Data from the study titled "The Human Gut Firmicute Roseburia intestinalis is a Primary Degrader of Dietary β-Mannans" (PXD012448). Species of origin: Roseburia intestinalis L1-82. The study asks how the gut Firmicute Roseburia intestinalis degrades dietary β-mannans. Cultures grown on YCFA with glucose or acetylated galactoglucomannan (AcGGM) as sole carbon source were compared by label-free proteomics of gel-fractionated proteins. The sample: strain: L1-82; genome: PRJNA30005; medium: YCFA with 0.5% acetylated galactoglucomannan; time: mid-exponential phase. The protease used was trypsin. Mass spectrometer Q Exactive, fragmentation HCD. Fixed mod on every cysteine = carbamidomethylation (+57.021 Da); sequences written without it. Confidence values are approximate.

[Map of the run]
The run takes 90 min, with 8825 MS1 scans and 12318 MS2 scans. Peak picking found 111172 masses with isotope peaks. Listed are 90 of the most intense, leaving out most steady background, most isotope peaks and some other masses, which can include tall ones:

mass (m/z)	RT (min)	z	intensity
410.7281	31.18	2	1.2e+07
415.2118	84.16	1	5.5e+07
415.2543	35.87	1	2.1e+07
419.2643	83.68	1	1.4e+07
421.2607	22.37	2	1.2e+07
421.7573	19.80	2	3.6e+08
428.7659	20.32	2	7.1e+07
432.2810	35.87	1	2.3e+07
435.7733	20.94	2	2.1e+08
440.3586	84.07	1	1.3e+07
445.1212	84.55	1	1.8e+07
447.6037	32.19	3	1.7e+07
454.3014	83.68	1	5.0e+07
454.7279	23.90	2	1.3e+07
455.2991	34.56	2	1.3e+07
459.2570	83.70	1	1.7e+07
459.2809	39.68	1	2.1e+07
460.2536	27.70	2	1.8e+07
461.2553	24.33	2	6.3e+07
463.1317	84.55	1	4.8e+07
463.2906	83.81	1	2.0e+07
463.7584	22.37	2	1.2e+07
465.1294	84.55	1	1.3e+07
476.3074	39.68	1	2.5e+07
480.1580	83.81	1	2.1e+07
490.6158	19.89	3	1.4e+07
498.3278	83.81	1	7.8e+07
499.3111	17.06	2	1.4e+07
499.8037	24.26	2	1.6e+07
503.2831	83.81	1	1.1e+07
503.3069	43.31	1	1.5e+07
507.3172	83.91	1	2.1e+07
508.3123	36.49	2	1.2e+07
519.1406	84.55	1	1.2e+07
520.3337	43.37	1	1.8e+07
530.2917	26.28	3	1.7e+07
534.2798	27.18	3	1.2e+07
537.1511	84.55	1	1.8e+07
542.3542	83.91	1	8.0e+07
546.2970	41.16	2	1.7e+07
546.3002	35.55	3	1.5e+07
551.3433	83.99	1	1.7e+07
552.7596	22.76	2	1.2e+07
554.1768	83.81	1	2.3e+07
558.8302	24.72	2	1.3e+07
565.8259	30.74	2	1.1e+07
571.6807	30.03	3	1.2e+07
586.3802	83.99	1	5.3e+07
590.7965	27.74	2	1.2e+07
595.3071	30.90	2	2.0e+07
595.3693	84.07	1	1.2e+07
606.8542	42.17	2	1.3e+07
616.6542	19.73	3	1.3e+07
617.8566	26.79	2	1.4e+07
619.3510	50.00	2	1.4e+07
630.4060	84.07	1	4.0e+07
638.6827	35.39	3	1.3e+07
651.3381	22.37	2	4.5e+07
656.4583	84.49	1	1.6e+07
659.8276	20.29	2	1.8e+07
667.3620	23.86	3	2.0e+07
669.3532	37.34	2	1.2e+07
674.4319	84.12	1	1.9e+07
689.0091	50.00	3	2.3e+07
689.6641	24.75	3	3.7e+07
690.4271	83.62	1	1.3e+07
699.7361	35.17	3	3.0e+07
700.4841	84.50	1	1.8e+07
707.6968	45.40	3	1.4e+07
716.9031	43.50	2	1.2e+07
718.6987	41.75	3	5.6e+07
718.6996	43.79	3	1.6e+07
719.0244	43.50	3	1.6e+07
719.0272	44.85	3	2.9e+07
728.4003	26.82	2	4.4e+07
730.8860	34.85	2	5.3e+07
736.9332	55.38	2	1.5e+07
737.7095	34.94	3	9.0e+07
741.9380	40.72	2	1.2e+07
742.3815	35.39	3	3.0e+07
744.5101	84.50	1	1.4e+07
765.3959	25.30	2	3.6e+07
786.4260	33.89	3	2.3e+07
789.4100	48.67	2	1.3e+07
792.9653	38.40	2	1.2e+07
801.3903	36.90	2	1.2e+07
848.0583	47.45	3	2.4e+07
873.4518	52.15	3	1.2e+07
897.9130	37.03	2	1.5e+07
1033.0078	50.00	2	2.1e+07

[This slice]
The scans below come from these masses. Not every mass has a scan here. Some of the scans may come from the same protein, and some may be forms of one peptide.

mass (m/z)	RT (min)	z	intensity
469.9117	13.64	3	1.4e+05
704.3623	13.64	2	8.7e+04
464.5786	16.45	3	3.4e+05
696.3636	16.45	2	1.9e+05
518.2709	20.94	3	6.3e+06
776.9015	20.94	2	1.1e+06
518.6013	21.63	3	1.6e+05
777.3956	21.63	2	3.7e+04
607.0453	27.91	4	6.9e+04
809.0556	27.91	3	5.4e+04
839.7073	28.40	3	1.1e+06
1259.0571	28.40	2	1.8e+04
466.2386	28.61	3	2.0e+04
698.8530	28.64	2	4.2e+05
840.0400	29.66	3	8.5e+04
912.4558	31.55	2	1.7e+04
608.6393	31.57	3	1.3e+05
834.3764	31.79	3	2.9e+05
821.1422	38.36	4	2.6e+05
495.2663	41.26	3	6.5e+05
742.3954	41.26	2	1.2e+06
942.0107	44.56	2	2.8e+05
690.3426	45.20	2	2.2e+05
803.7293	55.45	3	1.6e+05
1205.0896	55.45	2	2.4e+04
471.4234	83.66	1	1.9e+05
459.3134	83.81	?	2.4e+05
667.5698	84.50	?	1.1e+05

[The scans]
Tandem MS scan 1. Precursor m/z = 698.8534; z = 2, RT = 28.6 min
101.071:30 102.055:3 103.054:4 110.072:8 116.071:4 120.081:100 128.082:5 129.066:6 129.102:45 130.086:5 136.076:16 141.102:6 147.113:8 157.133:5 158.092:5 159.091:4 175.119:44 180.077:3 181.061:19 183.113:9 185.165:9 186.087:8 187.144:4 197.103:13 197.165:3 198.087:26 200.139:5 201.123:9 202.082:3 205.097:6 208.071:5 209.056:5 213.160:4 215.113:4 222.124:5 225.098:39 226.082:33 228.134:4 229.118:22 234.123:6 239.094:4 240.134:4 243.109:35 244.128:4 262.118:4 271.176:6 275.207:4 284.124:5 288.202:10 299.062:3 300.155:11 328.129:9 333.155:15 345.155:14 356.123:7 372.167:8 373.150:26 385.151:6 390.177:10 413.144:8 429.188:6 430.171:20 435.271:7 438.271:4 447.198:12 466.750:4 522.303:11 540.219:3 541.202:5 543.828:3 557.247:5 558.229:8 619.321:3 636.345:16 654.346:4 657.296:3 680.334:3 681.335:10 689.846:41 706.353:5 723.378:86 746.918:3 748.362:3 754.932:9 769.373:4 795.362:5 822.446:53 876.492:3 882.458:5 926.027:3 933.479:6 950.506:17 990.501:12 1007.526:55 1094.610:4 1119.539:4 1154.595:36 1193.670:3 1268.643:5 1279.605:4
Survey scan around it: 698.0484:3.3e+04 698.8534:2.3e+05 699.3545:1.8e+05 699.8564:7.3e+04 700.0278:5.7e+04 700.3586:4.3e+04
Peptide matches:
  QNFGQVSNSFIR (99%)
Identified fragments:
101.071,a1
120.081,immonium F
158.092,y1-17
175.119,y1
186.087,internal GQ
200.139,internal QV-28
202.082,internal SN
205.097,internal FG
215.113,a2
225.098,b2-18
226.082,b2-17
228.134,internal QV
234.123,internal NF-28
243.109,b2
262.118,internal NF
271.176,y2-17
288.202,y2
333.155,internal FGQ
372.167,b3-18
373.150,b3-17
390.177,b3
429.188,b4-18
430.171,b4-17
435.271,y3
447.198,b4
466.750,y8-18^2
522.303,y4
557.247,b5-18
558.229,b5-17
619.321,y5-17
636.345,y5
657.296,b6-17
689.846,precursor-18^2
706.353,y6-17
723.378,y6
822.446,y7
933.479,y8-17
950.506,y8
990.501,y9-17
1007.526,y9
1154.595,y10
1268.643,y11
Probable co-eluting peptide: IDALNENKVLVLDTDYKK (3+, m/z 697.72): y1 147.113, b2 229.118, y2 275.207, b3 300.155, y3 438.271, y5 654.346, y6 769.373, y7 882.458, y9 1094.610, y10 1193.670

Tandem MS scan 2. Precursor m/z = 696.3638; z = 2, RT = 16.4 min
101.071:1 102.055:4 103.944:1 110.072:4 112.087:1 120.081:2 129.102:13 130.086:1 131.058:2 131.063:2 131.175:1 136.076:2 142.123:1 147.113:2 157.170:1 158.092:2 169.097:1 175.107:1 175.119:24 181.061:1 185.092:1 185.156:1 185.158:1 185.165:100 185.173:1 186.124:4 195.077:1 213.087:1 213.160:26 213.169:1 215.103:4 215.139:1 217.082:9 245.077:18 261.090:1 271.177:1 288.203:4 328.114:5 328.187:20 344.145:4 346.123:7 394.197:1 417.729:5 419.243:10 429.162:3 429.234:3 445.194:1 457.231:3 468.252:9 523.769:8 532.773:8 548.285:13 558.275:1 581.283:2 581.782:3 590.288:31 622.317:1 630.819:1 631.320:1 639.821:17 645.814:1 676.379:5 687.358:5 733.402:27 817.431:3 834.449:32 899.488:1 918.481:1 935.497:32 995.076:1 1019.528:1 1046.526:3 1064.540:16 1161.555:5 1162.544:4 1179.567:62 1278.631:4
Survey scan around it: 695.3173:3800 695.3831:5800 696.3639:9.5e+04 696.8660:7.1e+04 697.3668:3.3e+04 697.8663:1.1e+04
Peptide matches:
  LVDETTGKEMIR (99%)
Identified fragments:
102.055,immonium E
112.087,immonium R-17
158.092,y1-17
175.119,y1
185.165,a2
186.124,internal GK
213.160,b2
215.103,internal VD
217.082,internal DE-28
245.077,internal DE
261.090,internal EM
271.177,y2-17
288.203,y2
328.114,internal DET-18
328.187,b3
344.145,internal VDE
346.123,internal DET
417.729,y7^2
419.243,y3
429.234,a4
445.194,internal VDET
457.231,b4
468.252,y8^2
523.769,y9-18^2
532.773,y9^2
548.285,y4
558.275,b5
581.283,y10-18^2
590.288,y10^2
630.819,y11-18^2
631.320,y11-18^2 iso1
639.821,y11^2
676.379,y5
687.358,precursor-18^2
733.402,y6
817.431,y7-17
834.449,y7
935.497,y8
1046.526,y9-18
1064.540,y9
1161.555,y10-18
1162.544,y10-17
1179.567,y10
1278.631,y11

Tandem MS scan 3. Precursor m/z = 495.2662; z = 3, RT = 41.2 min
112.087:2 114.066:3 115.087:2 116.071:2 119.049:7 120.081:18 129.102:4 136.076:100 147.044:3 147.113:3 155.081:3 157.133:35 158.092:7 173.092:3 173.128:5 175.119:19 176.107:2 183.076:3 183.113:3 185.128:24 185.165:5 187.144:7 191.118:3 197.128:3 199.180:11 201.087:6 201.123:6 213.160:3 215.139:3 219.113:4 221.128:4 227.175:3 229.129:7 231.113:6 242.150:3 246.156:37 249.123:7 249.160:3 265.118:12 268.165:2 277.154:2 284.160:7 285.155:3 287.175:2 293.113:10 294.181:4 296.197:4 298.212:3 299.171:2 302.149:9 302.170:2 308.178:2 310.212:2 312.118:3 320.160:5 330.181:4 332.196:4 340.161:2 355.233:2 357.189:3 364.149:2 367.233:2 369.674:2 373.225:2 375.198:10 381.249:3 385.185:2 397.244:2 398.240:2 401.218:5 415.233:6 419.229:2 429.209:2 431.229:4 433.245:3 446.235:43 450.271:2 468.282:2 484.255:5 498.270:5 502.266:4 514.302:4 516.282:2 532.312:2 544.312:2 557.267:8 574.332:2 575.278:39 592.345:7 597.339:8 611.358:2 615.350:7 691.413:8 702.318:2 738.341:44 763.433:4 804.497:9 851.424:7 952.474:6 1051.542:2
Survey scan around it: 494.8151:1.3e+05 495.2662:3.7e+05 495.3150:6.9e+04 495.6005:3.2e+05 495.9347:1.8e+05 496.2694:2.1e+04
Peptide matches:
  IAFTVTIYEAEAR (99%)
Identified fragments:
112.087,immonium R-17
120.081,immonium F
136.076,immonium Y
157.133,a2
158.092,y1-17
173.092,internal EA-28
173.128,internal TV-28
175.119,y1
183.076,internal EA-18
183.113,internal TV-18
185.128,b2
187.144,internal TI-28
191.118,internal AF-28
197.128,internal TI-18
201.087,internal EA
201.123,internal TV
215.139,internal TI
219.113,internal AF
221.128,internal FT-28
229.129,y2-17
231.113,internal FT-18
246.156,y2
249.123,internal FT
249.160,internal IY-28
265.118,internal YE-28
277.154,internal IY
284.160,internal TVT-18
293.113,internal YE
302.149,internal AFT-18
302.170,internal TVT
320.160,internal AFT
332.196,b3
357.189,y3-18
364.149,internal YEA
369.674,y6^2
375.198,y3
415.233,b4-18
419.229,internal AFTV
429.209,y4-17
433.245,b4
446.235,y4
514.302,b5-18
532.312,b5
557.267,y5-18
575.278,y5
615.350,b6-18
738.341,y6
851.424,y7
952.474,y8
1051.542,y9
Probable co-eluting peptide: AIIVANLFK (2+, m/z 494.81): y1 147.113, y2 294.181, b3 298.212, y5 592.345, y6 691.413, y7 804.497

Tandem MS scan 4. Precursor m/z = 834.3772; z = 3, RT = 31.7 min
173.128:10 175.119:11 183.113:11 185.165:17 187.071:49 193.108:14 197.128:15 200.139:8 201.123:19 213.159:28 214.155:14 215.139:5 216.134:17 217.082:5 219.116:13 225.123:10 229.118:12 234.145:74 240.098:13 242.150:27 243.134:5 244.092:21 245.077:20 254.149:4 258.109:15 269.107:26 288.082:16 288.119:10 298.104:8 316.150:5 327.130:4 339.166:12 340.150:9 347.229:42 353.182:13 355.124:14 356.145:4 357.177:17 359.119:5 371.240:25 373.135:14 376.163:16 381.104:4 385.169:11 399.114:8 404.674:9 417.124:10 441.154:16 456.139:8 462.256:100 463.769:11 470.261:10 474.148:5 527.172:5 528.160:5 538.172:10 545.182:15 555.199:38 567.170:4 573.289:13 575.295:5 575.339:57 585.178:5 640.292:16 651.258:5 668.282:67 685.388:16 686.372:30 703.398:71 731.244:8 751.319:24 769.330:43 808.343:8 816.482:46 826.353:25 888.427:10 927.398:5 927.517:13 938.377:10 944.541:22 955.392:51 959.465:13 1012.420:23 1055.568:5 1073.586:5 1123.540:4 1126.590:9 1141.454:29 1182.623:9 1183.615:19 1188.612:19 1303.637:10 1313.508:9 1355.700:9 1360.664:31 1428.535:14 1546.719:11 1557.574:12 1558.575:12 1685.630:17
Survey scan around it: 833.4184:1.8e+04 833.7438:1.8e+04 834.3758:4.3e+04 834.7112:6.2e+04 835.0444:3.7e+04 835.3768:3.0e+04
Peptide matches:
  HMGDNLTGEGEGDDEQIQIDLSK (99%)
Identified fragments:
173.128,internal LS-28
183.113,internal LS-18
187.071,internal GE
197.128,internal LT-18
201.123,internal LS
214.155,internal QI-28
215.139,internal LT
216.134,y2-18
217.082,internal DE-28
229.118,internal ID
234.145,y2
240.098,internal EQ-18
242.150,internal QI
244.092,internal GEG
245.077,internal DE
258.109,internal EQ
269.107,b2
288.082,internal GDD
288.119,internal TGE
316.150,internal DLS
347.229,y3
355.124,internal DEQ-18
357.177,internal QID
359.119,internal GEGD
373.135,internal DEQ
376.163,b7-18^2
385.169,b7^2
404.674,b8-18^2
417.124,internal EGDD
441.154,b4
462.256,y4
463.769,y8-18^2
470.261,internal IQID
538.172,b5-17
555.199,b5
575.339,y5
651.258,b6-17
668.282,b6
685.388,y6-18
686.372,y6-17
703.398,y6
751.319,b7-18
769.330,b7
808.343,b8-18
816.482,y7
826.353,b8
927.398,a9
927.517,y8-17
944.541,y8
955.392,b9
1012.420,b10
1055.568,y9-18
1073.586,y9
1141.454,b11
1188.612,y10
1303.637,y11
1313.508,b13
1360.664,y12
1428.535,b14
1546.719,y14
1557.574,b15
1558.575,b15 iso1
1685.630,b16

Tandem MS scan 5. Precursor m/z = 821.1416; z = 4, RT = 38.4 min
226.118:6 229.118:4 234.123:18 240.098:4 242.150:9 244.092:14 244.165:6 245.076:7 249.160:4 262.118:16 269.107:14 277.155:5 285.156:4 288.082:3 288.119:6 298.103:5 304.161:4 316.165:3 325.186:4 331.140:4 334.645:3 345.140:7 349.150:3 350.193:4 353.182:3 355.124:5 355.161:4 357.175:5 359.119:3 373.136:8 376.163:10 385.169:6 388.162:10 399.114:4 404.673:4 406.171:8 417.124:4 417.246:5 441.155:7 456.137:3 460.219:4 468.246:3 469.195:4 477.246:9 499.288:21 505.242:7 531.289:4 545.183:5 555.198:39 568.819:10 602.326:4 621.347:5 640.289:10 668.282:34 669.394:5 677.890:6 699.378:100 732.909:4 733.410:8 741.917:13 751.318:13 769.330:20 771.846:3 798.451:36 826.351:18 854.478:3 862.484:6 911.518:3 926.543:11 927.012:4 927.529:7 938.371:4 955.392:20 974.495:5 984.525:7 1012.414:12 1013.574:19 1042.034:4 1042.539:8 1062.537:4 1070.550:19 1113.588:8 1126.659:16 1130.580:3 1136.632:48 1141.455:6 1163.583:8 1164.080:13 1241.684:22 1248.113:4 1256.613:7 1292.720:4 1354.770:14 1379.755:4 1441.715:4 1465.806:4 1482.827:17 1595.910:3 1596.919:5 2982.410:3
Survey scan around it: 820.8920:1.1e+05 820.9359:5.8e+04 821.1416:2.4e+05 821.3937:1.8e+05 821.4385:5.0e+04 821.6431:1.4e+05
Peptide matches:
  HMGDNLTGEGEGDDEQIQIDLSKVPANIER isolated at M+1 (99%)
Identified fragments:
229.118,internal ID
242.150,internal QI
244.092,internal GEG
245.076,internal DE
269.107,b2
288.082,internal GDD
288.119,internal TGE
304.161,y2
334.645,b6^2
345.140,internal TGEG
350.193,y6^2
355.124,internal DEQ-18
357.175,internal QID
359.119,internal GEGD
373.136,internal DEQ
376.163,b7-18^2
385.169,b7^2
404.673,b8-18^2
417.124,internal EGDD
417.246,y3
441.155,b4
469.195,b9-18^2
531.289,y4
555.198,b5
602.326,y5
621.347,y11^2
640.289,a6
668.282,b6
677.890,y12^2
699.378,y6
732.909,y13-18^2
733.410,y13-17^2
741.917,y13^2
751.318,b7-18
769.330,b7
798.451,y7
826.351,b8
862.484,y15^2
926.543,y8
927.012,y16^2
938.371,b9-17
955.392,b9
984.525,y17^2
1012.414,b10
1013.574,y9
1042.034,y18^2
1042.539,y18^2 iso1
1070.550,y19^2
1126.659,y10
1141.455,b11
1163.583,y21^2
1164.080,y21^2 iso1
1241.684,y11
1256.613,y23^2
1354.770,y12
1465.806,y13-17
1482.827,y13
1595.910,y14
1596.919,y14 iso1

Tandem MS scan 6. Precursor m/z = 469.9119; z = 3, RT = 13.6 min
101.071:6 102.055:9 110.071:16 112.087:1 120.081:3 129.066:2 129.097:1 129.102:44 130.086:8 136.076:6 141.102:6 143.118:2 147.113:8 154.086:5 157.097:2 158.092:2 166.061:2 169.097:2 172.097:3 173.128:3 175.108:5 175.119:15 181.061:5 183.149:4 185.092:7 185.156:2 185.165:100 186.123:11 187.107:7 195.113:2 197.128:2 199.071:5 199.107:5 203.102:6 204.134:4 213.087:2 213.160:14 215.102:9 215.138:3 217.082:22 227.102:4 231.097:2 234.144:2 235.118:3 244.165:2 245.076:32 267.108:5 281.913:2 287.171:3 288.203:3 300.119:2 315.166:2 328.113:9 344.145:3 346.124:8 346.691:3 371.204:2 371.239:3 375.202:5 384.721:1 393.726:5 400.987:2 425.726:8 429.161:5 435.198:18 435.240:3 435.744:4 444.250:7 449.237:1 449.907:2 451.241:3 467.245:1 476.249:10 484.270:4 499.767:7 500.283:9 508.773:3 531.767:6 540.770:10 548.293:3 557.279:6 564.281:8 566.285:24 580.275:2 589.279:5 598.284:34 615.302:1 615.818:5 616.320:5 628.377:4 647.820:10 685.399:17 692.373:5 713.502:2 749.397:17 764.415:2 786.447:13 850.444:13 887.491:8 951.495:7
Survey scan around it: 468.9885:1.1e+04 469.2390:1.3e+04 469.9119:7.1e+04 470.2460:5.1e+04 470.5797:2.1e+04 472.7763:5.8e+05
Against scan 2, the neutral mass is about 16.00 Da heavier. Recurring here: that scan's b2, y1 and y2. Shifted by that mass: that scan's y3 to 435.240, y4 to 564.281, y5 to 692.373, y6 to 749.397, y7 to 850.444.
Peptide matches:
  LVDETTGKEM[Oxidation]IR (99%)
Identified fragments:
102.055,immonium E
112.087,immonium R-17
158.092,y1-17
175.119,y1
185.165,a2
213.160,b2
287.171,internal TGK
288.203,y2
315.166,internal GKE
328.113,internal DET-18
344.145,internal VDE
346.124,internal DET
346.691,y5^2
371.239,y3-64
375.202,y6^2
393.726,y7-64^2
425.726,y7^2
435.240,y3
444.250,y8-64^2
467.245,y8-18^2
476.249,y8^2
500.283,y4-64
508.773,y9-64^2
531.767,y9-18^2
540.770,y9^2
564.281,y4
566.285,y10-64^2
589.279,y10-18^2
598.284,y10^2
615.818,y11-64^2
616.320,y11-64^2 iso1
628.377,y5-64
647.820,y11^2
685.399,y6-64
692.373,y5
749.397,y6
786.447,y7-64
850.444,y7
887.491,y8-64
951.495,y8

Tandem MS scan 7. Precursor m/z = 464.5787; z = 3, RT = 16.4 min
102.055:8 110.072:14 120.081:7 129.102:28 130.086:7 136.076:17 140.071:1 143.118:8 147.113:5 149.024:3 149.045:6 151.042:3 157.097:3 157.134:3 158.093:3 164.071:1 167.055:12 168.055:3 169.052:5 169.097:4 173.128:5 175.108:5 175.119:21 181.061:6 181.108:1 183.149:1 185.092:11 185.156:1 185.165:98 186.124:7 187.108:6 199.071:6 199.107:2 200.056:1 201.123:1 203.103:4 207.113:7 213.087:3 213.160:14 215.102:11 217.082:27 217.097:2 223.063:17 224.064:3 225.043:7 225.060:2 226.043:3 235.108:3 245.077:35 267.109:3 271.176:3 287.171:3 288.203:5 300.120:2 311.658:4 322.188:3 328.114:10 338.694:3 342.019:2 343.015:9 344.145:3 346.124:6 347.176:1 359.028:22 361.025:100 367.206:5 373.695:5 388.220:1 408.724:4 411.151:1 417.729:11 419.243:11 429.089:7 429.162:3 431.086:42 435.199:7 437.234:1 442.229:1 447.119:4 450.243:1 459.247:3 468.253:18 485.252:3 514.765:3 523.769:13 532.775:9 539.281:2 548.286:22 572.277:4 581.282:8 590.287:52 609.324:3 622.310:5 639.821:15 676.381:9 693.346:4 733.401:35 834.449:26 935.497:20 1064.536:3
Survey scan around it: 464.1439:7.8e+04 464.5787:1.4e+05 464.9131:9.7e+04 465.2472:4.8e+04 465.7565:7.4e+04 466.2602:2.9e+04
Same neutral mass as scan 2, at another charge and at about the same time. Shared peaks include scan 2's y7, y7^2, y8, y8^2, y9, y9^2, y10^2 and y11^2.
Peptide matches:
  LVDETTGKEMIR (99%)
Identified fragments:
102.055,immonium E
158.093,y1-17
175.108,internal TT-28
175.119,y1
185.092,internal TT-18
185.165,a2
186.124,internal GK
187.108,internal VD-28
203.103,internal TT
213.160,b2
215.102,internal VD
217.082,internal DE-28
245.077,internal DE
271.176,y2-17
287.171,internal TGK
288.203,y2
328.114,internal DET-18
338.694,y5^2
344.145,internal VDE
346.124,internal DET
367.206,y6^2
388.220,internal TTGK
408.724,y7-18^2
417.729,y7^2
419.243,y3
459.247,y8-18^2
468.253,y8^2
523.769,y9-18^2
532.775,y9^2
548.286,y4
581.282,y10-18^2
590.287,y10^2
639.821,y11^2
676.381,y5
733.401,y6
834.449,y7
935.497,y8
1064.536,y9

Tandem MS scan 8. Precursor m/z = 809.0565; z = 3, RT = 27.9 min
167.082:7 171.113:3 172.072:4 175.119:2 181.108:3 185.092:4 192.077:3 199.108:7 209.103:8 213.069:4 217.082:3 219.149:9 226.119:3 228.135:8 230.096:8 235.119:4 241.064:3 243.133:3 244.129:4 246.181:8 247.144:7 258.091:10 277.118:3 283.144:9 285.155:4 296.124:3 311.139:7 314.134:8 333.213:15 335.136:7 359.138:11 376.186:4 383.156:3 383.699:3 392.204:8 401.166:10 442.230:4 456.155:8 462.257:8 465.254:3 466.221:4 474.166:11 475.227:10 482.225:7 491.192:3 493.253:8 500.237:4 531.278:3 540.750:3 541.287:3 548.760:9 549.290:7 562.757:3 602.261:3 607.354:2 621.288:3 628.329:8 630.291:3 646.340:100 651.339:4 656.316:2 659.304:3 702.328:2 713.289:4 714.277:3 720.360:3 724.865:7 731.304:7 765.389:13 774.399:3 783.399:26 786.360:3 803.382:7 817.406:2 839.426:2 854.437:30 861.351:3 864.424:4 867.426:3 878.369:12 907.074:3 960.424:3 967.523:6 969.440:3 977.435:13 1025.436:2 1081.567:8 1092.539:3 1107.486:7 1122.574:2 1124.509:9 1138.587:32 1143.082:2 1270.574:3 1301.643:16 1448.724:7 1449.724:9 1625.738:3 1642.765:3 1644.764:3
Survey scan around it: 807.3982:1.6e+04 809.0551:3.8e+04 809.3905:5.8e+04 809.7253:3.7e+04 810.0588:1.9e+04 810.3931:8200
Peptide matches:
  CPTDKEFVFYGNLAHPSESVK (99%)
Identified fragments:
167.082,internal PS-18
171.113,internal PT-28
172.072,internal GN
181.108,internal AH-28
185.092,internal PS
199.108,internal PT
209.103,internal AH
217.082,internal TD
219.149,internal FV-28
228.135,internal NL
230.096,a2
235.119,internal HP
244.129,internal DK
246.181,y2
247.144,internal FV
258.091,b2
277.118,internal EF
283.144,internal FY-28
285.155,internal GNL
296.124,internal PTD-18
311.139,internal FY
314.134,internal PTD
333.213,y3
335.136,internal YGN
359.138,b3
376.186,internal EFV
392.204,y7^2
401.166,internal PSES
442.230,internal PTDK
456.155,b4-18
462.257,y4
474.166,b4
500.237,internal PSESV
531.278,y5-18
541.287,y10^2
549.290,y5
562.757,b9^2
602.261,b5
628.329,y6-18
646.340,y6
713.289,b6-18
714.277,b6-17
724.865,y13^2
731.304,b6
765.389,y7-18
774.399,y14^2
783.399,y7
786.360,b13^2
803.382,precursor-17^3
839.426,y15-17^2
854.437,y8
861.351,b7-17
878.369,b7
960.424,b8-17
967.523,y9
977.435,b8
1081.567,y10
1107.486,b9-17
1124.509,b9
1138.587,y11
1301.643,y12
1448.724,y13
1449.724,y13 iso1
1625.738,b14-17
1642.765,b14

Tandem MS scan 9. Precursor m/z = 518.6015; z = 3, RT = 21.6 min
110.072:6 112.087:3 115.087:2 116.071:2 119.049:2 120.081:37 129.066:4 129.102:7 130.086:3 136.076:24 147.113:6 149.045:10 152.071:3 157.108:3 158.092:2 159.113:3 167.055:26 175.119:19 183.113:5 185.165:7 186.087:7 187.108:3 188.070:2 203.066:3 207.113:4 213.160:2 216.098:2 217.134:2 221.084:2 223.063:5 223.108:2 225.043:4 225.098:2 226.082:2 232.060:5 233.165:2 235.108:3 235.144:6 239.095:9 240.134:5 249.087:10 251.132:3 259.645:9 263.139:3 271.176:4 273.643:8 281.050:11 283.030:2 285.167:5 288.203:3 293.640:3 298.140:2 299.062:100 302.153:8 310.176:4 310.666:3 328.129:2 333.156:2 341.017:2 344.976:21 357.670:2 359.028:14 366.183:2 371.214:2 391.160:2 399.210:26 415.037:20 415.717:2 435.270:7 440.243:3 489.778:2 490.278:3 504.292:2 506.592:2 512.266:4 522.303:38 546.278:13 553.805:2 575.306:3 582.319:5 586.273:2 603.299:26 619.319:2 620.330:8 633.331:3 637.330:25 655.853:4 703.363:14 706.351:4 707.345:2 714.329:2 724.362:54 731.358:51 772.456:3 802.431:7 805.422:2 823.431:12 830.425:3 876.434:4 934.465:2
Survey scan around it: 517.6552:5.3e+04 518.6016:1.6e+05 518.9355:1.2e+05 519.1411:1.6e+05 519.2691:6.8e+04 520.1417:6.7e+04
Relative to scan 1, this peptide measures about 157.09 Da heavier. The peaks in common include scan 1's y1, y2, y3 and y4.
Peptide matches:
  RQNFGQVSN[Deamidated]SFIR (99%)
Identified fragments:
112.087,immonium R-17
120.081,immonium F
157.108,y1-18
158.092,y1-17
159.113,internal VS-28
175.119,y1
186.087,internal GQ
187.108,internal VS
203.066,internal SN[Deamidated]
207.113,internal SF-28
235.108,internal SF
271.176,y2-17
273.643,b4^2
285.167,b2
288.203,y2
293.640,b5-17^2
302.153,b5^2
333.156,internal FGQ
357.670,b6-17^2
366.183,b6^2
371.214,a3
399.210,b3
415.717,b7^2
435.270,y3
504.292,y4-18
522.303,y4
546.278,b4
575.306,a5
586.273,b5-17
603.299,b5
619.319,y5-18
637.330,y5
703.363,a6
706.351,y6-18
714.329,b6-17
724.362,y6
731.358,b6
802.431,a7
805.422,y7-18
823.431,y7
830.425,b7
934.465,y8-17

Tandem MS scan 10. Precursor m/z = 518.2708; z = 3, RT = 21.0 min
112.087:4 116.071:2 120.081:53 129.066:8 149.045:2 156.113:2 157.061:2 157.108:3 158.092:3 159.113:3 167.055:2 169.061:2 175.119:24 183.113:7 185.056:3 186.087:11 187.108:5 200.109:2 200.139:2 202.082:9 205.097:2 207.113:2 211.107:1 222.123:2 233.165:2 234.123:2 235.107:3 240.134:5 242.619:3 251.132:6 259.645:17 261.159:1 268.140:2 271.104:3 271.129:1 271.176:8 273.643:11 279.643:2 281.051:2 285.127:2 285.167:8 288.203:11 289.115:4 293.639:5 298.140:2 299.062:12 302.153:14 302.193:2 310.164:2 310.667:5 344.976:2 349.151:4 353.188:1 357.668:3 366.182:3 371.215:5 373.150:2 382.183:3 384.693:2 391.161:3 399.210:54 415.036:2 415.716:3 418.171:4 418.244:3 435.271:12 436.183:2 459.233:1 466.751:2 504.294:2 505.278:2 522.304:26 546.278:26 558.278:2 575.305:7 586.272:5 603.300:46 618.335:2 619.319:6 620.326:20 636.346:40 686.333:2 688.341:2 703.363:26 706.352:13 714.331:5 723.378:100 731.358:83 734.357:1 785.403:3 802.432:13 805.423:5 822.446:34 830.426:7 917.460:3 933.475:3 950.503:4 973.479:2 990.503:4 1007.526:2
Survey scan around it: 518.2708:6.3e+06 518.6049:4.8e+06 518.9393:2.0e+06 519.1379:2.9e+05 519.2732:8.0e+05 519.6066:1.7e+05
Against scan 9, this peptide measures about 0.99 Da lighter. The peaks in common include scan 9's b6, b6^2, b7, b7^2, y1, y2, y3 and y4. Moved by the same mass: scan 9's y5 to 636.346, y6 to 723.378, y7 to 822.446.
Peptide matches:
  RQNFGQVSNSFIR (99%)
Identified fragments:
112.087,immonium R-17
120.081,immonium F
157.108,y1-18
158.092,y1-17
159.113,internal VS-28
175.119,y1
186.087,internal GQ
187.108,internal VS
200.109,b3^2
202.082,internal SN
205.097,internal FG
207.113,internal SF-28
233.165,internal FI-28
235.107,internal SF
261.159,internal FI
268.140,b2-17
271.104,internal SNS-18
271.176,y2-17
273.643,b4^2
285.167,b2
288.203,y2
289.115,internal SNS
293.639,b5-17^2
302.153,b5^2
310.164,y5-17^2
349.151,internal NSF
353.188,y6-18^2
357.668,b6-17^2
366.182,b6^2
371.215,a3
382.183,b3-17
399.210,b3
415.716,b7^2
418.244,y3-17
435.271,y3
436.183,internal SNSF
459.233,b8^2
466.751,y8-18^2
504.294,y4-18
505.278,y4-17
522.304,y4
546.278,b4
575.305,a5
586.272,b5-17
603.300,b5
618.335,y5-18
619.319,y5-17
636.346,y5
703.363,a6
706.352,y6-17
714.331,b6-17
723.378,y6
731.358,b6
802.432,a7
805.423,y7-17
822.446,y7
830.426,b7
917.460,b8
933.475,y8-17
950.503,y8
990.503,y9-17
1007.526,y9

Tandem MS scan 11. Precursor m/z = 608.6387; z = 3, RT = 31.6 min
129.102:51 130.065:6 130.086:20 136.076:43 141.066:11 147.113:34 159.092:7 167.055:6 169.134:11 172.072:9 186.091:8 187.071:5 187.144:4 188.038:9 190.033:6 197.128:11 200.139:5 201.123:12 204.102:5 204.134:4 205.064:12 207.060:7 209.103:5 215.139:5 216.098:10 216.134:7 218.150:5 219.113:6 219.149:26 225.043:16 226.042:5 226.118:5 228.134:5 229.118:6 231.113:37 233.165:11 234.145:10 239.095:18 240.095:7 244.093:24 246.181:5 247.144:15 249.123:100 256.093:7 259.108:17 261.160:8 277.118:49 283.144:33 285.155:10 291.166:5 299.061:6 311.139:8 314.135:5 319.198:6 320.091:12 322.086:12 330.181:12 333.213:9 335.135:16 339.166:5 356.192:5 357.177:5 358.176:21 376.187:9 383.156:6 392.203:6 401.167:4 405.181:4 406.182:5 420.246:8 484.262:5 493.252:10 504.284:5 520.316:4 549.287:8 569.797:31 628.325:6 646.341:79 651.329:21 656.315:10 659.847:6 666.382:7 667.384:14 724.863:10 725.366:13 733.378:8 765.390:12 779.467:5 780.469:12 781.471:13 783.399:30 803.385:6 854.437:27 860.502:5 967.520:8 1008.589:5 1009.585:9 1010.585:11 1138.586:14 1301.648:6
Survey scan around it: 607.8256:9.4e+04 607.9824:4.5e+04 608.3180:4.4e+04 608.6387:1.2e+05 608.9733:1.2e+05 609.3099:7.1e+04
Relative to scan 8, this peptide measures about 601.25 Da lighter. The peaks in common include scan 8's y6, y7, y7^2, y8, y9, y11, y12 and y13^2. Shifted by that mass: that scan's b7 to 277.118 (b2 here), b8 to 376.187 (b3 here).
Peptide matches:
  EFVFYGNLAHPSESVK (99%)
Identified fragments:
129.102,y1-18
130.086,y1-17
136.076,immonium Y
147.113,y1
172.072,internal GN
200.139,internal NL-28
209.103,internal AH
219.149,internal FV-28
228.134,internal NL
246.181,y2
247.144,internal FV
249.123,a2
259.108,b2-18
277.118,b2
283.144,internal FY-28
285.155,internal GNL
311.139,internal FY
314.135,internal PSE
333.213,y3
335.135,internal YGN
356.192,internal GNLA
358.176,b3-18
376.187,b3
392.203,y7^2
401.167,internal PSES
484.262,y9^2
549.287,y5
569.797,y11^2
628.325,y6-18
646.341,y6
651.329,y12^2
724.863,y13^2
725.366,y13^2 iso1
765.390,y7-18
783.399,y7
854.437,y8
967.520,y9
1138.586,y11
1301.648,y12

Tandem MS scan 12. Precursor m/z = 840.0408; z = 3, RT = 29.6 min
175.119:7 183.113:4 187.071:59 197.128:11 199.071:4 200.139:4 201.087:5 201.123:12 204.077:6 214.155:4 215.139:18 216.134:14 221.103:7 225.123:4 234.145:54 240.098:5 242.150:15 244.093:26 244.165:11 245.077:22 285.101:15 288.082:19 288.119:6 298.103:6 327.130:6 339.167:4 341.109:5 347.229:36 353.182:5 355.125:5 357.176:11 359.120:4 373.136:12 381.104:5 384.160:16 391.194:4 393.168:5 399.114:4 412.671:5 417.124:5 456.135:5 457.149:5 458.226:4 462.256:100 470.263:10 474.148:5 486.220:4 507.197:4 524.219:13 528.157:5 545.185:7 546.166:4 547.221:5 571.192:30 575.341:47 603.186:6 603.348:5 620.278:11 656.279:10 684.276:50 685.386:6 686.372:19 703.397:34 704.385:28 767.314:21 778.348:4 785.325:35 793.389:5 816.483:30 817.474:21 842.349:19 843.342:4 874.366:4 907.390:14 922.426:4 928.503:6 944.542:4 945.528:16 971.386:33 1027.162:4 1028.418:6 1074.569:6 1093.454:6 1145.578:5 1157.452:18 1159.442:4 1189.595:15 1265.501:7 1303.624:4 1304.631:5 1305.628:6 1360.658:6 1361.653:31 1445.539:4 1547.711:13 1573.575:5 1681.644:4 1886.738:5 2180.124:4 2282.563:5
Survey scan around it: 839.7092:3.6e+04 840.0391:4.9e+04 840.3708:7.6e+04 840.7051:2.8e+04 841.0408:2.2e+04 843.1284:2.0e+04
Compared with scan 4, the neutral mass is about 16.99 Da heavier. Recurring here: scan 4's y2, y3, y4, y5, y6 and y7.
Peptide matches:
  HM[Oxidation]GDNLTGEGEGDDEQ[Deamidated]IQIDLSK (85%)
  HM[Oxidation]GDNLTGEGEGDDEQIQ[Deamidated]IDLSK (10%)
Identified fragments, taking the likeliest candidate:
183.113,internal LS-18
187.071,internal GE
197.128,internal LT-18
201.123,internal LS
214.155,internal IQ-28
215.139,internal LT
216.134,y2-18
221.103,b2-64
234.145,y2
242.150,internal IQ
244.093,internal GEG
245.077,internal DE
285.101,b2
288.082,internal GDD
288.119,internal TGE
347.229,y3
357.176,internal QID
359.120,internal GEGD
373.136,internal GEGE
384.160,b7-18^2
393.168,b7^2
412.671,b8-18^2
417.124,internal EGDD
457.149,b4
462.256,y4
470.263,internal IQID
507.197,b5-64
571.192,b5
575.341,y5
620.278,b6-64
656.279,a6
684.276,b6
685.386,y6-18
686.372,y6-17
703.397,y6
767.314,b7-18
778.348,b8-64
785.325,b7
816.483,y7
842.349,b8
907.390,b9-64
928.503,y8-17
945.528,y8
971.386,b9
1028.418,b10
1074.569,y9
1093.454,b11-64
1157.452,b11
1189.595,y10
1265.501,b13-64
1304.631,y11
1305.628,y11 iso1
1361.653,y12
1547.711,y14
1573.575,b15

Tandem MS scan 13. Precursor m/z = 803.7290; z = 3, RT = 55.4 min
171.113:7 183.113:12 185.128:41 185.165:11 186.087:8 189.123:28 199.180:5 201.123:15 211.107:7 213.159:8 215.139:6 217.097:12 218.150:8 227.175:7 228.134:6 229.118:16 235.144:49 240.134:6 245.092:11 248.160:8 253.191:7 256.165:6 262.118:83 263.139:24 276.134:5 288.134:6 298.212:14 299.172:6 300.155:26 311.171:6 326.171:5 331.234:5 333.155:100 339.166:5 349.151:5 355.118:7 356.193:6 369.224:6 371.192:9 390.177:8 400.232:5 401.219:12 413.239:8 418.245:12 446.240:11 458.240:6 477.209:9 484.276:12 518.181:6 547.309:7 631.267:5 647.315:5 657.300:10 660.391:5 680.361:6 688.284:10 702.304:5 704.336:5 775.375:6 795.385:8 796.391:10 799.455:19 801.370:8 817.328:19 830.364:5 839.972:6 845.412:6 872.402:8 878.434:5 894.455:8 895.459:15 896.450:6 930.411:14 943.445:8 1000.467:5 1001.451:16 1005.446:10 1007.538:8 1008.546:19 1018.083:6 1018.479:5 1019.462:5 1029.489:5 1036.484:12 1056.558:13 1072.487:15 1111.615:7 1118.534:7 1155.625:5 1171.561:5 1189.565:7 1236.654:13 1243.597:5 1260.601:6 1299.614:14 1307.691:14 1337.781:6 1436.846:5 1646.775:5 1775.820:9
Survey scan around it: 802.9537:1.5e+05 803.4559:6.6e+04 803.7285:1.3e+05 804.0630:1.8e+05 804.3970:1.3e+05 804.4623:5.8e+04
Peptide matches:
  FNAIGSGFQGGLAALCGHYGIEVA (90%)
Identified fragments:
171.113,y2-18
189.123,y2
228.134,internal GGL
245.092,b2-17
256.165,internal LAA
262.118,b2
299.172,internal NAI
300.155,y3-18
333.155,b3
349.151,internal GSGF
355.118,internal CGH
356.193,internal NAIG
390.177,internal GFQG
413.239,y4-18
418.245,a4
446.240,b4
518.181,internal CGHY
647.315,b7
845.412,y8
1005.446,y9
1018.479,b11-18
1019.462,b11-17
1036.484,b11
1118.534,y10
1171.561,y11-18
1189.565,y11
1260.601,y12
Probable co-eluting peptide: IAIADILVDEGYIAK (2+, m/z 802.45): b2 185.128, y2 218.150, b3 298.212, y3 331.234, b5 484.276, y6 680.361, y7 795.385, y8 894.455, y9 1007.538

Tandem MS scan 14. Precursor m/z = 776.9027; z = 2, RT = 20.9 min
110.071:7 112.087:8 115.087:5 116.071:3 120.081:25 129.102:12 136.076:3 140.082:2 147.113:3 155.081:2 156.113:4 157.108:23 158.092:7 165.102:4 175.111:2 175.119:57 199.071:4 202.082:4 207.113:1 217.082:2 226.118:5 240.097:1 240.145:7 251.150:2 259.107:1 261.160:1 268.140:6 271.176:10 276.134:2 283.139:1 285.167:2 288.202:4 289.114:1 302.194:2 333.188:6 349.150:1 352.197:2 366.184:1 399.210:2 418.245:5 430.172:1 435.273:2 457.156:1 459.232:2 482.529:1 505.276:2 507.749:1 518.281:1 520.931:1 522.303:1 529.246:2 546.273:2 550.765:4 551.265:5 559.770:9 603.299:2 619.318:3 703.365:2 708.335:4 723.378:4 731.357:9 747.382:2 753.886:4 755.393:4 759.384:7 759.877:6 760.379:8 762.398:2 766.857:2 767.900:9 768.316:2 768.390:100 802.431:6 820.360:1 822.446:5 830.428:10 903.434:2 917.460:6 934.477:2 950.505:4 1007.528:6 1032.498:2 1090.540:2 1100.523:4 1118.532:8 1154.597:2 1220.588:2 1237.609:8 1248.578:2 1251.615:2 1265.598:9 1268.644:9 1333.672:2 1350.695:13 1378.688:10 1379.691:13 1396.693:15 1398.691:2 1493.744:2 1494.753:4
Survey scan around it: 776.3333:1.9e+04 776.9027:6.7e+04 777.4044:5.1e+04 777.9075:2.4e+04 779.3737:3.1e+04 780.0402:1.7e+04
Same neutral mass as scan 10, at another charge and at about the same time. Recurring here: scan 10's y1, y2, y3, y4, y6, y7, y8 and y9.
Peptide matches:
  RQNFGQVSNSFIR (99%)
Identified fragments:
112.087,immonium R-17
120.081,immonium F
157.108,y1-18
158.092,y1-17
175.119,y1
202.082,internal SN
261.160,internal FI
268.140,b2-17
271.176,y2-17
285.167,b2
288.202,y2
289.114,internal SNS
349.150,internal NSF
366.184,b6^2
399.210,b3
418.245,y3-17
435.273,y3
459.232,b8^2
505.276,y4-17
518.281,a4
522.303,y4
529.246,b4-17
546.273,b4
550.765,b10-18^2
559.770,b10^2
603.299,b5
619.318,y5-17
703.365,a6
723.378,y6
731.357,b6
767.900,precursor-18^2
768.390,precursor-17^2
802.431,a7
822.446,y7
830.428,b7
917.460,b8
950.505,y8
1007.528,y9
1090.540,a10
1100.523,b10-18
1118.532,b10
1154.597,y10
1237.609,a11
1248.578,b11-17
1251.615,y11-17
1265.598,b11
1268.644,y11
1350.695,a12
1378.688,b12
1379.691,b12 iso1
1396.693,y12

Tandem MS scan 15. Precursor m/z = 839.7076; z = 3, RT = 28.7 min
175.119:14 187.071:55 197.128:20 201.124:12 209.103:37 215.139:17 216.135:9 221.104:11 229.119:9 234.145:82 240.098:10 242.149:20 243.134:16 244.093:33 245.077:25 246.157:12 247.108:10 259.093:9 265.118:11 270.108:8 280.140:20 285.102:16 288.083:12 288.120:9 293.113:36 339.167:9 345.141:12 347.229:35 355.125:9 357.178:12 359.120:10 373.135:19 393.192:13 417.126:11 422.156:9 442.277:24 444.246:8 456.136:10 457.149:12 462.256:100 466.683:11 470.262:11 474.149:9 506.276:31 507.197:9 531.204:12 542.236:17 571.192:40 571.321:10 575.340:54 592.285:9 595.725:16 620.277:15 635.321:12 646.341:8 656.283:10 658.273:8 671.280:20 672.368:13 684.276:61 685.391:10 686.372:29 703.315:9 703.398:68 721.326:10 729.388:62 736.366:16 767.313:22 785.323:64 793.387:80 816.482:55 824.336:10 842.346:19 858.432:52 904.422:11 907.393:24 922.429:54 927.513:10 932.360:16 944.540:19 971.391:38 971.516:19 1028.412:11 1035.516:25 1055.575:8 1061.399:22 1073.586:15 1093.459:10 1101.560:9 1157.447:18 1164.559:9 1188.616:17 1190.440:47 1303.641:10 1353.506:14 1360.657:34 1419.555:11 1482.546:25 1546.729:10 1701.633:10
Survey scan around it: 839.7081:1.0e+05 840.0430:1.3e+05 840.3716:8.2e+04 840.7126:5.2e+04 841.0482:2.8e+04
Against scan 12, this peptide measures about 1.00 Da lighter. Recurring here: scan 12's b10, b11, y2, y3, y4, y5, y6 and y7. Moved by the same mass: that scan's y8 to 944.540, y9 to 1073.586, y10 to 1188.616, y11 to 1303.641, y12 to 1360.657.
Peptide matches:
  HM[Oxidation]GDNLTGEGEGDDEQIQIDLSK (99%)
Identified fragments:
187.071,internal GE
197.128,internal LT-18
201.124,internal LS
215.139,internal LT
216.135,y2-18
221.104,b2-64
229.119,internal ID
234.145,y2
242.149,internal QI
244.093,internal GEG
245.077,internal DE
270.108,internal TGE-18
285.102,b2
288.083,internal GDD
288.120,internal TGE
345.141,internal TGEG
347.229,y3
355.125,internal DEQ-18
357.178,internal QID
359.120,internal GEGD
373.135,internal DEQ
417.126,internal EGDD
444.246,y4-18
457.149,b4
462.256,y4
470.262,internal IQID
507.197,b5-64
571.192,b5
575.340,y5
620.277,b6-64
656.283,a6
684.276,b6
685.391,y6-18
686.372,y6-17
703.398,y6
721.326,b7-64
767.313,b7-18
785.323,b7
816.482,y7
824.336,b8-18
842.346,b8
907.393,b9-64
927.513,y8-17
944.540,y8
971.391,b9
1028.412,b10
1055.575,y9-18
1073.586,y9
1093.459,b11-64
1157.447,b11
1188.616,y10
1303.641,y11
1360.657,y12
1546.729,y14
1701.633,b16

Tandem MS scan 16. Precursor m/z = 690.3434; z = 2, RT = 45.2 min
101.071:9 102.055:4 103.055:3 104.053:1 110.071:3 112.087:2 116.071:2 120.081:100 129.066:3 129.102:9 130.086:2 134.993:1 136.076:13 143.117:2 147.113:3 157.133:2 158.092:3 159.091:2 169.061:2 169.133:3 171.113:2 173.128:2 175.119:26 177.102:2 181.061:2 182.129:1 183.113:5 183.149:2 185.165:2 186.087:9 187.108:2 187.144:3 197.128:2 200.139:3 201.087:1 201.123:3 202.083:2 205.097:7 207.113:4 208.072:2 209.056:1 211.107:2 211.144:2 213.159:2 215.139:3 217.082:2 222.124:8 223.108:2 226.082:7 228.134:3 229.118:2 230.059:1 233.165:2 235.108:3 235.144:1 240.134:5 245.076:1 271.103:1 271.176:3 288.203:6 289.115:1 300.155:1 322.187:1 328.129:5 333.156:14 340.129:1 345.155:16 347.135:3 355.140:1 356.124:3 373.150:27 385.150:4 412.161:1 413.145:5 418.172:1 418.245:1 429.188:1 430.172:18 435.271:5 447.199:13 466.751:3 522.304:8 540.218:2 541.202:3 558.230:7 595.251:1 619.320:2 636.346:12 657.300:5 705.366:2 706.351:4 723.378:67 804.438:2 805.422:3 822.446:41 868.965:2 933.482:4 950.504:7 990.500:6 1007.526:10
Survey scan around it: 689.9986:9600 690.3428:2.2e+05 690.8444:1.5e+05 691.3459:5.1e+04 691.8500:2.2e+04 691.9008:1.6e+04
Relative to scan 1, the neutral mass is about 17.02 Da lighter. Shared peaks include scan 1's y2, y3, y4, y5, y6, y7, y8 and y9. Moved by the same mass: scan 1's b2 to 226.082, b3 to 373.150, b4 to 430.172.
Peptide matches:
  [Gln->pyro-Glu]-QNFGQVSNSFIR (99%)
Identified fragments:
101.071,immonium Q
112.087,immonium R-17
120.081,immonium F
158.092,y1-17
175.119,y1
177.102,internal FG-28
186.087,internal GQ
187.108,internal VS
200.139,internal QV-28
202.083,internal SN
205.097,internal FG
207.113,internal SF-28
208.072,b2-18
209.056,b2-17
226.082,b2
228.134,internal QV
235.108,internal SF
271.103,internal SNS-18
271.176,y2-17
288.203,y2
289.115,internal SNS
333.156,internal FGQ
345.155,a3
355.140,b3-18
356.124,b3-17
373.150,b3
412.161,b4-18
413.145,b4-17
418.245,y3-17
430.172,b4
435.271,y3
447.199,internal NFGQ
466.751,y8-18^2
522.304,y4
540.218,b5-18
541.202,b5-17
558.230,b5
619.320,y5-17
636.346,y5
657.300,b6
705.366,y6-18
706.351,y6-17
723.378,y6
804.438,y7-18
805.422,y7-17
822.446,y7
933.482,y8-17
950.504,y8
990.500,y9-17
1007.526,y9

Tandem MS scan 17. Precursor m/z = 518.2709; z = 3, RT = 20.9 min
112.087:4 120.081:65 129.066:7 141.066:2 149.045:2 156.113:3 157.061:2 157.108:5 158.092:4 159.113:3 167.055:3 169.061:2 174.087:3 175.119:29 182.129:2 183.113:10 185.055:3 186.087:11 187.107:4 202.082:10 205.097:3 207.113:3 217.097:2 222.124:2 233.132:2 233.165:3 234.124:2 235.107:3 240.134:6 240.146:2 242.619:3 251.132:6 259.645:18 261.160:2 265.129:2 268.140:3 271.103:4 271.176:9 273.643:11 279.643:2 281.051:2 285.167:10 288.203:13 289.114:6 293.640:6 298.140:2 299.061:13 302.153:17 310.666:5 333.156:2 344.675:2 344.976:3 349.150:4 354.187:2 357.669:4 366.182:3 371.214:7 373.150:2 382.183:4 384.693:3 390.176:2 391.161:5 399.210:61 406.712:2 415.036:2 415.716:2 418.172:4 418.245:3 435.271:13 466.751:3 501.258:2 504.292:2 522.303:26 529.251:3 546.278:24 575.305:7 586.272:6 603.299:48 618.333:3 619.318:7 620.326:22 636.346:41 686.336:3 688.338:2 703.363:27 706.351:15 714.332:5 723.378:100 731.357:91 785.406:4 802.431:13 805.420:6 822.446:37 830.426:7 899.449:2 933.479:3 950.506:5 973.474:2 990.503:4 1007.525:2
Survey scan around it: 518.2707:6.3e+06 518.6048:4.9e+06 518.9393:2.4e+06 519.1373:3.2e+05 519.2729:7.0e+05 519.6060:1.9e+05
The same neutral mass as scan 14, at another charge and at about the same time. Recurring here: scan 14's y1, y2, y3, y4, y6, y7, y8 and y9.
Peptide matches:
  RQNFGQVSNSFIR (99%)
Identified fragments:
112.087,immonium R-17
120.081,immonium F
157.108,y1-18
158.092,y1-17
159.113,internal VS-28
174.087,internal SN-28
175.119,y1
186.087,internal GQ
187.107,internal VS
202.082,internal SN
205.097,internal FG
207.113,internal SF-28
217.097,internal SF-18
233.165,internal FI-28
235.107,internal SF
261.160,internal FI
265.129,b4-17^2
268.140,b2-17
271.103,internal SNS-18
271.176,y2-17
273.643,b4^2
285.167,b2
288.203,y2
289.114,internal SNS
293.640,b5-17^2
302.153,b5^2
333.156,internal FGQ
349.150,internal NSF
357.669,b6-17^2
366.182,b6^2
371.214,a3
382.183,b3-17
390.176,internal QNF
399.210,b3
406.712,b7-18^2
415.716,b7^2
418.245,y3-17
435.271,y3
466.751,y8-18^2
504.292,y4-18
522.303,y4
529.251,b4-17
546.278,b4
575.305,a5
586.272,b5-17
603.299,b5
618.333,y5-18
619.318,y5-17
636.346,y5
703.363,a6
706.351,y6-17
714.332,b6-17
723.378,y6
731.357,b6
802.431,a7
805.420,y7-17
822.446,y7
830.426,b7
899.449,b8-18
933.479,y8-17
950.506,y8
990.503,y9-17
1007.525,y9

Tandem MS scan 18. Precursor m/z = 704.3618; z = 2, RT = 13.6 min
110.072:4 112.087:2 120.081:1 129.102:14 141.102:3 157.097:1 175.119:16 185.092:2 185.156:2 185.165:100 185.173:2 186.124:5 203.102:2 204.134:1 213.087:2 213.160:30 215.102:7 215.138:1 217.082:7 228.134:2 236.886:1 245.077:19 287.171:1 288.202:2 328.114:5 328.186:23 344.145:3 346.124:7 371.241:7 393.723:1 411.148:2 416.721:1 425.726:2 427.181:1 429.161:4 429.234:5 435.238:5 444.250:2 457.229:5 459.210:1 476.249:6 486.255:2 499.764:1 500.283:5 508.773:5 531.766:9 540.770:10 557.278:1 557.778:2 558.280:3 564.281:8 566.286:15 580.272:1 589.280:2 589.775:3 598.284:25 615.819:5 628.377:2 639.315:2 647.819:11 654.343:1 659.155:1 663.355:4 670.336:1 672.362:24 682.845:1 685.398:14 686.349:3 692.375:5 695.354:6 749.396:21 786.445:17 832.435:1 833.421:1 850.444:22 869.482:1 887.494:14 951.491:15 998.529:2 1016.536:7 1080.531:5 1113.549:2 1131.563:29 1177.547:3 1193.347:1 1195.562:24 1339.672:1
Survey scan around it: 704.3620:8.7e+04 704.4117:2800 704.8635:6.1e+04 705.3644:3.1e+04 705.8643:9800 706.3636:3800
Same neutral mass as scan 6, at another charge and at about the same time. Recurring here: scan 6's y6, y7, y7^2, y8, y8^2, y9^2, y10^2 and y11^2.
Peptide matches:
  LVDETTGKEM[Oxidation]IR (99%)
Identified fragments:
112.087,immonium R-17
175.119,y1
185.092,internal TT-18
185.165,a2
186.124,internal GK
203.102,internal TT
213.160,b2
215.102,internal VD
217.082,internal DE-28
245.077,internal DE
287.171,internal TGK
288.202,y2
328.114,internal DET-18
328.186,b3
344.145,internal VDE
346.124,internal DET
371.241,y3-64
416.721,y7-18^2
425.726,y7^2
429.234,a4
435.238,y3
444.250,y8-64^2
457.229,b4
476.249,y8^2
500.283,y4-64
508.773,y9-64^2
531.766,y9-18^2
540.770,y9^2
558.280,b5
564.281,y4
566.286,y10-64^2
589.280,y10-18^2
589.775,y10-17^2
598.284,y10^2
615.819,y11-64^2
628.377,y5-64
647.819,y11^2
672.362,precursor-64^2
685.398,y6-64
692.375,y5
695.354,precursor-18^2
749.396,y6
786.445,y7-64
832.435,y7-18
833.421,y7-17
850.444,y7
887.494,y8-64
951.491,y8
1016.536,y9-64
1080.531,y9
1131.563,y10-64
1177.547,y10-18
1195.562,y10

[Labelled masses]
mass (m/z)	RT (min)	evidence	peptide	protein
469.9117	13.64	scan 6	LVDETTGKEM[Oxidation]IR	Bacterial stress protein (C7G892)
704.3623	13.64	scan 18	LVDETTGKEM[Oxidation]IR	Bacterial stress protein (C7G892)
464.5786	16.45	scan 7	LVDETTGKEMIR	Bacterial stress protein (C7G892)
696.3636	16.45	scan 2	LVDETTGKEMIR	Bacterial stress protein (C7G892)
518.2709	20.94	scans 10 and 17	RQNFGQVSNSFIR	Bacterial stress protein (C7G892)
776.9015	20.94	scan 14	RQNFGQVSNSFIR	Bacterial stress protein (C7G892)
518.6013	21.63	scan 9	RQNFGQVSN[Deamidated]SFIR	Bacterial stress protein (C7G892)
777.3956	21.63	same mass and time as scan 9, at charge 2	RQNFGQVSN[Deamidated]SFIR	Bacterial stress protein (C7G892)
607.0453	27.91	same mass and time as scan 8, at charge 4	CPTDKEFVFYGNLAHPSESVK	Bacterial stress protein (C7G892)
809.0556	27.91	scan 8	CPTDKEFVFYGNLAHPSESVK	Bacterial stress protein (C7G892)
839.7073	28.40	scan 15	HM[Oxidation]GDNLTGEGEGDDEQIQIDLSK	Bacterial stress protein (C7G892)
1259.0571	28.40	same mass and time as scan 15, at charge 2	HM[Oxidation]GDNLTGEGEGDDEQIQIDLSK	Bacterial stress protein (C7G892)
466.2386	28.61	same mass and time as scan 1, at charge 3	QNFGQVSNSFIR	Bacterial stress protein (C7G892)
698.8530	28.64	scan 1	QNFGQVSNSFIR	Bacterial stress protein (C7G892)
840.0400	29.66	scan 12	HM[Oxidation]GDNLTGEGEGDDEQ[Deamidated]IQIDLSK (site uncertain)	Bacterial stress protein (C7G892)
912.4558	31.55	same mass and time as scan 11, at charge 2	EFVFYGNLAHPSESVK	Bacterial stress protein (C7G892)
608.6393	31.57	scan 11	EFVFYGNLAHPSESVK	Bacterial stress protein (C7G892)
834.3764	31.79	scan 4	HMGDNLTGEGEGDDEQIQIDLSK	Bacterial stress protein (C7G892)
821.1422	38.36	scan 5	HMGDNLTGEGEGDDEQIQIDLSKVPANIER isolated at M+1	Bacterial stress protein (C7G892)
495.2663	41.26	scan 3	IAFTVTIYEAEAR	Bacterial stress protein (C7G892)
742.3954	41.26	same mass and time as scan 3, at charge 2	IAFTVTIYEAEAR	Bacterial stress protein (C7G892)
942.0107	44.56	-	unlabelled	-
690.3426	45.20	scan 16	[Gln->pyro-Glu]-QNFGQVSNSFIR	Bacterial stress protein (C7G892)
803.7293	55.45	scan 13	FNAIGSGFQGGLAALCGHYGIEVA	Bacterial stress protein (C7G892)
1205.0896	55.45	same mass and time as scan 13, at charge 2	FNAIGSGFQGGLAALCGHYGIEVA	Bacterial stress protein (C7G892)
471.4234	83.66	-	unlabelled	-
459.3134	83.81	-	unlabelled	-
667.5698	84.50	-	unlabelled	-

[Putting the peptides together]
- Scans 1, 2, 3, 4, 5, 6, 7, 8, 9, 10, 11, 12, 13, 14, 15, 16, 17 and 18: 9 peptides of Bacterial stress protein (yceD_2, C7G892). These scans cover residues 55-143 and 170-193 of its 193 residues.